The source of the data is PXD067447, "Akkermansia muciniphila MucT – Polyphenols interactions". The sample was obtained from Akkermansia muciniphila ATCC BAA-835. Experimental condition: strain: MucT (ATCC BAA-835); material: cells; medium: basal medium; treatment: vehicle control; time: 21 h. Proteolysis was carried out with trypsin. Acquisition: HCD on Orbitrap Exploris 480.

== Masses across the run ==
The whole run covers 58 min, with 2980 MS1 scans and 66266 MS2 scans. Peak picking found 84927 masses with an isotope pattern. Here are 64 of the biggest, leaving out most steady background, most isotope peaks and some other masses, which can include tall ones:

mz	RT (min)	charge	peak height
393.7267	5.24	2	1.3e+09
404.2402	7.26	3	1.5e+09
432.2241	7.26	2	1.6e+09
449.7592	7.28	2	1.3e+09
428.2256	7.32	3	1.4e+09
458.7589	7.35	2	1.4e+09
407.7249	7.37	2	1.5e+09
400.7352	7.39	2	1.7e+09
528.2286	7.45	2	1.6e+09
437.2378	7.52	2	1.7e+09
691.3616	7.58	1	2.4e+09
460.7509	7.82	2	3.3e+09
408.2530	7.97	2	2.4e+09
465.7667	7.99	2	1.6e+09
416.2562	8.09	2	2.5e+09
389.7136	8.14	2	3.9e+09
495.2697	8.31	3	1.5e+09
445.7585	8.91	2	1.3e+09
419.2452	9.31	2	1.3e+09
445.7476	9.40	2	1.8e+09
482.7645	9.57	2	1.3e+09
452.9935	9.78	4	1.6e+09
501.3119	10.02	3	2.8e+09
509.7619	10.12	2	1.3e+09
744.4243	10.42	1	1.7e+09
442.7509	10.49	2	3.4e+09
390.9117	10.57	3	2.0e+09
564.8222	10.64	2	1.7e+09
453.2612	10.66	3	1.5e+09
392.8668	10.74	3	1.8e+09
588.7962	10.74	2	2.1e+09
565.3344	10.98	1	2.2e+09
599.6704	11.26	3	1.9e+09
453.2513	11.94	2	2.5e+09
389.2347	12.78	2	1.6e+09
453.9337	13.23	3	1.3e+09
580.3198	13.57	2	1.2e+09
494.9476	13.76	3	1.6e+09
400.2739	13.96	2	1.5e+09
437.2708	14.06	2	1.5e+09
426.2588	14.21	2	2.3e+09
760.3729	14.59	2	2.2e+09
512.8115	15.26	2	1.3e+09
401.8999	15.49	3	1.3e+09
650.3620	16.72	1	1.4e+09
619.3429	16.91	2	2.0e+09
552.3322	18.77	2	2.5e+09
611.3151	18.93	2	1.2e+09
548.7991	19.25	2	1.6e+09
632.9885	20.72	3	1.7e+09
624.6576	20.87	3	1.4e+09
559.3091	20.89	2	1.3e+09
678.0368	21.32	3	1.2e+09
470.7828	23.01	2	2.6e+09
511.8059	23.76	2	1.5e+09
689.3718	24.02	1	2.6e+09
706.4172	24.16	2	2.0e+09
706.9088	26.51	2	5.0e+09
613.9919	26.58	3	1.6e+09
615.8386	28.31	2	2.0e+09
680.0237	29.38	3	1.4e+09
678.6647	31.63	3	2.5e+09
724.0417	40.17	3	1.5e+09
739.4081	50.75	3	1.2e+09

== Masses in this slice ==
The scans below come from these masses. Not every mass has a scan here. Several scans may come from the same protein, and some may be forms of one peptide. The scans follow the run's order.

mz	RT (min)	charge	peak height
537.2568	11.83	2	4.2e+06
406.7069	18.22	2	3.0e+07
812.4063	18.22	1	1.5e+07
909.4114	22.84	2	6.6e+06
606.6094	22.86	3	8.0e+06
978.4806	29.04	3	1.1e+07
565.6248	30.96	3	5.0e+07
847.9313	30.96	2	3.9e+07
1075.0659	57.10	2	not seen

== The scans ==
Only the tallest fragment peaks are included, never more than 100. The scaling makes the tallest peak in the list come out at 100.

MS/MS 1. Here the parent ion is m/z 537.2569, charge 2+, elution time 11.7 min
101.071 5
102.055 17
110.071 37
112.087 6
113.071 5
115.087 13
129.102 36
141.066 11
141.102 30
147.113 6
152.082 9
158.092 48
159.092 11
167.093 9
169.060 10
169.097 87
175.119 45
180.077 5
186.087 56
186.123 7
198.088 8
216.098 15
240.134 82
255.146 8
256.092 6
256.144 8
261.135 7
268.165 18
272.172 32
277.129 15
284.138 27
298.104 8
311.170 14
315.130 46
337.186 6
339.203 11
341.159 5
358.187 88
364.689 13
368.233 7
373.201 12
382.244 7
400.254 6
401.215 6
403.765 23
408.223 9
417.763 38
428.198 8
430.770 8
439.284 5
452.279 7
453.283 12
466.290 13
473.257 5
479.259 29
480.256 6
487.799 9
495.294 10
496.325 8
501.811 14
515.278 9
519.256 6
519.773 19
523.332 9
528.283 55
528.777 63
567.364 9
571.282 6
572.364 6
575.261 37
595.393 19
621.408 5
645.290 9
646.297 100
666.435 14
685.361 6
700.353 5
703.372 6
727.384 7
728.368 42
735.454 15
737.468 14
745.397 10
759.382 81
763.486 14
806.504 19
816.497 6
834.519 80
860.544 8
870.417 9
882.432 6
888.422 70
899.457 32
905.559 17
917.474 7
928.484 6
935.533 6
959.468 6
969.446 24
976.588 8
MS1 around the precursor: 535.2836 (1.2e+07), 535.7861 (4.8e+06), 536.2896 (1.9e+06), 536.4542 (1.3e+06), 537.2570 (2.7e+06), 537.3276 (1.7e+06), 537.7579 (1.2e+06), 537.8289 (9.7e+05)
What it could be:
#1 NAEIAC[Propionamide]EPR (confidence 90%)
Fragment annotation: y1+ 175.119 | y2+ 272.172 | y3+ 401.215 | y4+ 575.261 | y5+ 646.297 | y6+ 759.382 | y7+ 888.422 | y8+ 959.468 | b2+ 186.087 | b3+ 315.130 | y2-NH3+ 255.146 | y7-H2O+ 870.417 | b2-NH3+ 169.060 | b3-NH3+ 298.104 | a2+ 158.092 | imm. E 102.055 | imm. R-NH3 112.087

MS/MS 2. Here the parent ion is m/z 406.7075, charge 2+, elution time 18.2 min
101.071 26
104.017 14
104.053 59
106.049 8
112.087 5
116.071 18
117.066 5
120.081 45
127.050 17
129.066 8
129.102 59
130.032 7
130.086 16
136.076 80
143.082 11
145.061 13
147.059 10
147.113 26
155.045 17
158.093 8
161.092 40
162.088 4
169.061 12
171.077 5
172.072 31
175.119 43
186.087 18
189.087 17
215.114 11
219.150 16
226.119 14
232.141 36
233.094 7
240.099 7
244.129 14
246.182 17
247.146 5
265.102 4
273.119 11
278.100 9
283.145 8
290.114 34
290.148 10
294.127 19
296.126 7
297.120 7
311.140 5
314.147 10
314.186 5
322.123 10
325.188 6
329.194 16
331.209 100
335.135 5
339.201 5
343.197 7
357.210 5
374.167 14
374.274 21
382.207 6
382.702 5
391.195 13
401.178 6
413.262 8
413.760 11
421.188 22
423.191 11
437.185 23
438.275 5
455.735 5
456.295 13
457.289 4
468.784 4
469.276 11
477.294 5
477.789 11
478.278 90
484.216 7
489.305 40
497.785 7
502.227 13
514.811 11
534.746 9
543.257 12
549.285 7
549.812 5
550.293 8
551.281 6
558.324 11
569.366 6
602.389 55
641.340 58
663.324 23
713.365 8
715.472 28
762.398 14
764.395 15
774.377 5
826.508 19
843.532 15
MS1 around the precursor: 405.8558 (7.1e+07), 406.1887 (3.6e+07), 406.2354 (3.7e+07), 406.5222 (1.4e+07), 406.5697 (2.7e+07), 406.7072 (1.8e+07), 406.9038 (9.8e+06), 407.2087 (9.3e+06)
What it could be:
#1 GNYFVGR (confidence 99%)
Fragment annotation: y1+ 175.119 | y2+ 232.141 | y3+ 331.209 | y4+ 478.278 | y5+ 641.340 | b2+ 172.072 | b3+ 335.135 | y1-NH3+ 158.093 | y2-NH3+ 215.114 | y3-NH3+ 314.186 | b2-NH3+ 155.045 | imm. R-NH3 112.087 | imm. F 120.081 | imm. Y 136.076
Probable co-eluting peptide: TSGQQLLDKVK, 3+, precursor 406.24. Ions: y1+ 147.113 | b2+ 189.087 | y2+ 246.182 | b4+ 374.167 | y3+ 374.274 | y4+ 489.305 | b5+ 502.227 | y5+ 602.389 | y6+ 715.472 | y7+ 843.532

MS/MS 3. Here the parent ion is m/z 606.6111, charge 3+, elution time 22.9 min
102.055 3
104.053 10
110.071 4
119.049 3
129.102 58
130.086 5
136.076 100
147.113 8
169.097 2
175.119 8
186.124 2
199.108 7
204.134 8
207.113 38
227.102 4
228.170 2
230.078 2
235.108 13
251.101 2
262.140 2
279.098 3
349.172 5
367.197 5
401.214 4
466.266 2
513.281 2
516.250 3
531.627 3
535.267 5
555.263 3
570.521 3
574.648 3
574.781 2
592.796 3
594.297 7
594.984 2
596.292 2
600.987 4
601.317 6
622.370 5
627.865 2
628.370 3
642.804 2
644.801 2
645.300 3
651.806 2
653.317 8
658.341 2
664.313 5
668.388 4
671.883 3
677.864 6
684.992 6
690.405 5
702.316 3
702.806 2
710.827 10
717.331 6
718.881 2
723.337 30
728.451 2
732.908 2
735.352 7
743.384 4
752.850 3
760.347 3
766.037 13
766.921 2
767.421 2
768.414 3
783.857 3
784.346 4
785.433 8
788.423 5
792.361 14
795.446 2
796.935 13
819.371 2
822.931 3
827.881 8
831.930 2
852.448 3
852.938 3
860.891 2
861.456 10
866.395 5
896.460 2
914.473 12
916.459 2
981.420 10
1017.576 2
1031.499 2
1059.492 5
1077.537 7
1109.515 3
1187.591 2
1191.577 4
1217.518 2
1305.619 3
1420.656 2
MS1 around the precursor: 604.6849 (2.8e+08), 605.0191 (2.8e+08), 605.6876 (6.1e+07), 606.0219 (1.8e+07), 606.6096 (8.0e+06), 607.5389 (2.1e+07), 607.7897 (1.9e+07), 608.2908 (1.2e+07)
What it could be:
#1 YAYDNNYEYRVYGK (confidence 99%)
Fragment annotation: y1+ 147.113 | y2+ 204.134 | y3+ 367.197 | y4+ 466.266 | y5+ 622.370 | y6+ 785.433 | y7+ 914.473 | y8+ 1077.537 | y9+ 1191.577 | y9++ 596.292 | y10+ 1305.619 | y10++ 653.317 | y11+ 1420.656 | y11++ 710.827 | y12++ 792.361 | y13++ 827.881 | b2+ 235.108 | y1-H2O+ 129.102 | y1-NH3+ 130.086 | y2-H2O+ 186.124 | y6-NH3+ 768.414 | y7-H2O+ 896.460 | y10-NH3++ 644.801 | y11-NH3++ 702.316 | y12-NH3++ 783.857 | y13-NH3++ 819.371 | a2+ 207.113 | int(DN) 230.078 | int(YD-CO) 251.101 | int(YD) 279.098 | imm. E 102.055 | imm. Y 136.076 | y10-NH3++ M+1 645.300

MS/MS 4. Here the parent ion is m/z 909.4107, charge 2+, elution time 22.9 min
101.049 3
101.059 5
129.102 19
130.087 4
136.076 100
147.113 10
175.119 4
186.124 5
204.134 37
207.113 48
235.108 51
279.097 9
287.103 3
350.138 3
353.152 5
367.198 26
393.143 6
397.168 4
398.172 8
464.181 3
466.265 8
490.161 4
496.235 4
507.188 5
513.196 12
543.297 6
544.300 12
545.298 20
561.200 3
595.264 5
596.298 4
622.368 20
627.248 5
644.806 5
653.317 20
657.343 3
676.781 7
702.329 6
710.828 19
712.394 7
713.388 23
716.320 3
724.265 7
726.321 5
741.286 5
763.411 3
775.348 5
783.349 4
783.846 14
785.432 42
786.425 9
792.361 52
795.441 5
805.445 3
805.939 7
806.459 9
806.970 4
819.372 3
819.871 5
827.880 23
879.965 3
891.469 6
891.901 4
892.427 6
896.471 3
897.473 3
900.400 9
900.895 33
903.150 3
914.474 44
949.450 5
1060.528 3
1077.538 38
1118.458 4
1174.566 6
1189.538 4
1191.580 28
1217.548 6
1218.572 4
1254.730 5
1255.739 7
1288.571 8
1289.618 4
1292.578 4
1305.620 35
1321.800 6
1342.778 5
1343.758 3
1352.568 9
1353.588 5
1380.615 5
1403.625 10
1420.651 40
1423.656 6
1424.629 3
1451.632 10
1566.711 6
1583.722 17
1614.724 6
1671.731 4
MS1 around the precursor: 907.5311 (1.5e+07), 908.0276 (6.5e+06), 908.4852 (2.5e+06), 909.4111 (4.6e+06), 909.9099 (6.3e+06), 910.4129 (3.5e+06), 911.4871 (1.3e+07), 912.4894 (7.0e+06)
Same neutral mass as scan 3, in a different charge state and at about the same time. The peaks in common include that scan's y9+, y9++, y10+, y10++, y11+, y11++, y12++ and y13++.
What it could be:
#1 YAYDNNYEYRVYGK (confidence 99%)
Fragment annotation: y1+ 147.113 | y2+ 204.134 | y3+ 367.198 | y4+ 466.265 | y5+ 622.368 | y6+ 785.432 | y7+ 914.474 | y8+ 1077.538 | y9+ 1191.580 | y9++ 596.298 | y10+ 1305.620 | y10++ 653.317 | y11+ 1420.651 | y11++ 710.828 | y12+ 1583.722 | y12++ 792.361 | y13++ 827.880 | b2+ 235.108 | b3+ 398.172 | b4+ 513.196 | b5+ 627.248 | b6+ 741.286 | b10+ 1352.568 | b10++ 676.781 | b11+ 1451.632 | b11++ 726.321 | y1-H2O+ 129.102 | y1-NH3+ 130.087 | y2-H2O+ 186.124 | y7-H2O+ 896.471 | y9-NH3+ 1174.566 | y10-NH3++ 644.806 | y11-NH3+ 1403.625 | y12-H2O++ 783.349 | y12-NH3++ 783.846 | y13-NH3++ 819.372 | b6-NH3+ 724.265 | a2+ 207.113 | prec-H2O++ 900.400 | prec-NH3++ 900.895 | int(YD) 279.097 | int(AYD) 350.138 | int(YDN) 393.143 | int(AYDN) 464.181 | int(YDNN) 507.188 | imm. Y 136.076 | y13-NH3++ M+1 819.871 | y7-H2O+ M+1 897.473

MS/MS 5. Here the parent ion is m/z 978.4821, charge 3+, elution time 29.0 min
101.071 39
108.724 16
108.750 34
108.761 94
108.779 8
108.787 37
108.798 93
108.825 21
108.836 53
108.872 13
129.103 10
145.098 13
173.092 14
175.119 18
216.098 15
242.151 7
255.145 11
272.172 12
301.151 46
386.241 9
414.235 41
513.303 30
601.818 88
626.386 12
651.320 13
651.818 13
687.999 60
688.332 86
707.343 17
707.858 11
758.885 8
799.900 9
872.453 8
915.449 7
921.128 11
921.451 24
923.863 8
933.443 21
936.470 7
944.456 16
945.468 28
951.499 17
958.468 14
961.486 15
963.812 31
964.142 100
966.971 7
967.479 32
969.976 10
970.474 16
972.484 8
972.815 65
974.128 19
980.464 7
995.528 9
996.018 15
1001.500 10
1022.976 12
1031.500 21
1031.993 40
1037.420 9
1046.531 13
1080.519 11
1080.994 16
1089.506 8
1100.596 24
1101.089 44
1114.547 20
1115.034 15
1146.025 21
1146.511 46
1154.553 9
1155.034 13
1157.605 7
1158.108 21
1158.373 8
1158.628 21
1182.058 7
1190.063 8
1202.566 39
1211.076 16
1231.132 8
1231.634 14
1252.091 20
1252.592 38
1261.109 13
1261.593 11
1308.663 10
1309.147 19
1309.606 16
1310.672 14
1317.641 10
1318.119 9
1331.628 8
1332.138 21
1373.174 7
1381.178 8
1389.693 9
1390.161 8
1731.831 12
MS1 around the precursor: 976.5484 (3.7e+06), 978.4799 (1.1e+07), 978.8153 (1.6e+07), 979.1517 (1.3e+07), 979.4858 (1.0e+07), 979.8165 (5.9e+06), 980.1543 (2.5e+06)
What it could be:
#1 TAQLVIMDESACRTPDRLPEYTGNPR (confidence 99%)
Fragment annotation: y1+ 175.119 | y2+ 272.172 | y6+ 707.343 | y8+ 933.443 | y9+ 1046.531 | y10++ 601.818 | y11+ 1317.641 | y12++ 707.858 | y17++ 966.971 | y18++ 1031.500 | y21++ 1211.076 | y24++ 1381.178 | b2+ 173.092 | b3+ 301.151 | b4+ 414.235 | b5+ 513.303 | b6+ 626.386 | b8+ 872.453 | b9+ 1001.500 | b17++ 944.456 | b24++ 1331.628 | y2-NH3+ 255.145 | y17-NH3++ 958.468 | y18-NH3++ 1022.976 | y20-NH3++ 1146.025 | y21-NH3++ 1202.566 | y22-NH3++ 1252.091 | a2+ 145.098 | a4+ 386.241 | prec-H2O+++ 972.484 | prec-NH3+++ 972.815 | imm. Q 101.071 | y18++ M+1 1031.993 | y22-NH3++ M+1 1252.592 | b24++ M+1 1332.138

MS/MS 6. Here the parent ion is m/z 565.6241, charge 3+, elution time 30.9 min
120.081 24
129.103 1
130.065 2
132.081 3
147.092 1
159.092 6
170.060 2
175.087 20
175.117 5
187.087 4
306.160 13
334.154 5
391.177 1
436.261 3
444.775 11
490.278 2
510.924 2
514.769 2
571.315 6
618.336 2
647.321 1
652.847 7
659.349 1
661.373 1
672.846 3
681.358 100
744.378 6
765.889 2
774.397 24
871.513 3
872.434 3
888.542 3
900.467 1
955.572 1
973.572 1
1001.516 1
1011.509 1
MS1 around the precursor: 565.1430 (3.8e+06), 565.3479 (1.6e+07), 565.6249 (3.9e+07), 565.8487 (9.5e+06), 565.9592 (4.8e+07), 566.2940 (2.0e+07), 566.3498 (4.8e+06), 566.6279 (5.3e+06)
What it could be:
#1 FWGYLRQPGQTWR (confidence 99%)
Fragment annotation: y1+ 175.117 | y5+ 647.321 | y6+ 744.378 | y7+ 872.434 | y8++ 514.769 | y9++ 571.315 | y10++ 652.847 | y11++ 681.358 | y12++ 774.397 | b2+ 334.154 | b3+ 391.177 | y8-NH3+ 1011.509 | y11-NH3++ 672.846 | y12-NH3++ 765.889 | a2+ 306.160 | int(GYLR) 490.278 | imm. F 120.081 | imm. W 159.092

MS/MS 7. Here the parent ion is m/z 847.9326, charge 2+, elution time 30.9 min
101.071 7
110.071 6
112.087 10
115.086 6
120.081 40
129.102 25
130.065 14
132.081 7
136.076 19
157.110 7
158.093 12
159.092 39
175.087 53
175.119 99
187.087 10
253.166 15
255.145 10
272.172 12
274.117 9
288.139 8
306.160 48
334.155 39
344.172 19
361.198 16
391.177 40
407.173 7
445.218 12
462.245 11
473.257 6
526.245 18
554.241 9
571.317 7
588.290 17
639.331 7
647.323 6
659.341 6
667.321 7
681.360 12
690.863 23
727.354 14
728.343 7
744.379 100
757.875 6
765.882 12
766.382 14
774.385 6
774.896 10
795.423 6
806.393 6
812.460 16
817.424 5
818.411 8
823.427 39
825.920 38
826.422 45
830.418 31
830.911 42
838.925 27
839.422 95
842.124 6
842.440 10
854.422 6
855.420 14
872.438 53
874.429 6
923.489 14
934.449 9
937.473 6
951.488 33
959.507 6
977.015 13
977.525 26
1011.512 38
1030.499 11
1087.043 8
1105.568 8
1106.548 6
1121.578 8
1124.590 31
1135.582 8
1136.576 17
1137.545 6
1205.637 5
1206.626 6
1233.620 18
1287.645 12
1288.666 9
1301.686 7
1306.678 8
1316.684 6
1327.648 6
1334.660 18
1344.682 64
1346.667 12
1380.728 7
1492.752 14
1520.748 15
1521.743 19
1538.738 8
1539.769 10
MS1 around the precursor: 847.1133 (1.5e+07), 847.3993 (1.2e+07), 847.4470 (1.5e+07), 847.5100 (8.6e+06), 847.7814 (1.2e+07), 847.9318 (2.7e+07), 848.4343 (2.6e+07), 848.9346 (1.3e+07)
Same neutral mass as scan 6, at another charge and at about the same time. Recurring here: that scan's b2+, b3+, y1+, y5+, y6+, y7+, y9++ and y11++.
What it could be:
#1 FWGYLRQPGQTWR (confidence 99%)
Fragment annotation: y1+ 175.119 | y2+ 361.198 | y3+ 462.245 | y5+ 647.323 | y6+ 744.379 | y7+ 872.438 | y9++ 571.317 | y11++ 681.360 | b2+ 334.155 | b3+ 391.177 | b4+ 554.241 | b5+ 667.321 | b6+ 823.427 | b7+ 951.488 | b9+ 1105.568 | b10+ 1233.620 | b11+ 1334.660 | b12+ 1520.748 | y1-H2O+ 157.110 | y1-NH3+ 158.093 | y2-NH3+ 344.172 | y3-NH3+ 445.218 | y6-NH3+ 727.354 | y7-H2O+ 854.422 | y7-NH3+ 855.420 | y8-NH3+ 1011.512 | y9-NH3+ 1124.590 | y10-NH3+ 1287.645 | y11-NH3+ 1344.682 | y12-NH3++ 765.882 | b6-NH3+ 806.393 | b7-NH3+ 934.449 | a2+ 306.160 | a4+ 526.245 | a5+ 639.331 | a7+ 923.489 | a11+ 1306.678 | a12+ 1492.752 | prec-H2O++ 838.925 | prec-NH3++ 839.422 | int(WGY) 407.173 | imm. Q 101.071 | imm. R-NH3 112.087 | imm. F 120.081 | imm. Y 136.076 | imm. W 159.092 | y12-NH3++ M+1 766.382 | b12+ M+1 1521.743

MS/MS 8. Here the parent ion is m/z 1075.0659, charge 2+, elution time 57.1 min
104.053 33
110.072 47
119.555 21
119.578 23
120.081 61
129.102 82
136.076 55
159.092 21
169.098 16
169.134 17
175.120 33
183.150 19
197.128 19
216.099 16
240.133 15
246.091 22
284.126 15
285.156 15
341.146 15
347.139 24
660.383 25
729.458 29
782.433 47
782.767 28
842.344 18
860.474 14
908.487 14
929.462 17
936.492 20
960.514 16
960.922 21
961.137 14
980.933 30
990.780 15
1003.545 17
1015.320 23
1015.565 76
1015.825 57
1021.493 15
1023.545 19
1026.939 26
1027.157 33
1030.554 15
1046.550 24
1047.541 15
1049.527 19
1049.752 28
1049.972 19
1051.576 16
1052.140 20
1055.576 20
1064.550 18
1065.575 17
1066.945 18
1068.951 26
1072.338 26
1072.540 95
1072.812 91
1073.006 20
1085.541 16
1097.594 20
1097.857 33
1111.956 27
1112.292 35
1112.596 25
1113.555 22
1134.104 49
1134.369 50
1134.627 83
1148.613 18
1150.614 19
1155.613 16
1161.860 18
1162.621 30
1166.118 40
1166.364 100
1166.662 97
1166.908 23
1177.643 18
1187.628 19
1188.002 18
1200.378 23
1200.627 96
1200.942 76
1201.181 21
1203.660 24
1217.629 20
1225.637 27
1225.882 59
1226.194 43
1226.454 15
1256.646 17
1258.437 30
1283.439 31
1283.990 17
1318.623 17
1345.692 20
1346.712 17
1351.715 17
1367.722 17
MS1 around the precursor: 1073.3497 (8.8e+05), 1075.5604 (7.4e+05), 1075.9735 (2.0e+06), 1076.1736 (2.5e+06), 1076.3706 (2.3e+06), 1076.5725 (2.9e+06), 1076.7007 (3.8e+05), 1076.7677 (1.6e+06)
What it could be: none found

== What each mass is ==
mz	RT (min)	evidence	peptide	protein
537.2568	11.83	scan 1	NAEIAC[Propionamide]EPR	Lipoprotein (B2ULD0)
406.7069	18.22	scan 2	GNYFVGR	Lipoprotein (B2ULD0)
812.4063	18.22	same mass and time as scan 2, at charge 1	GNYFVGR	Lipoprotein (B2ULD0)
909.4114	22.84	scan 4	YAYDNNYEYRVYGK	Lipoprotein (B2ULD0)
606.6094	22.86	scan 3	YAYDNNYEYRVYGK	Lipoprotein (B2ULD0)
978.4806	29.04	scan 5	TAQLVIMDESACRTPDRLPEYTGNPR	Lipoprotein (B2ULD0)
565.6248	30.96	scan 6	FWGYLRQPGQTWR	Lipoprotein (B2ULD0)
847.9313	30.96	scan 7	FWGYLRQPGQTWR	Lipoprotein (B2ULD0)
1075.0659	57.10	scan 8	unknown	-

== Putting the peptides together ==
- Scans 1, 2, 3, 4, 5, 6 and 7: 5 peptides of Lipoprotein (Amuc_0074, B2ULD0). These scans cover residues 34-49 and 58-110 of its 171 residues.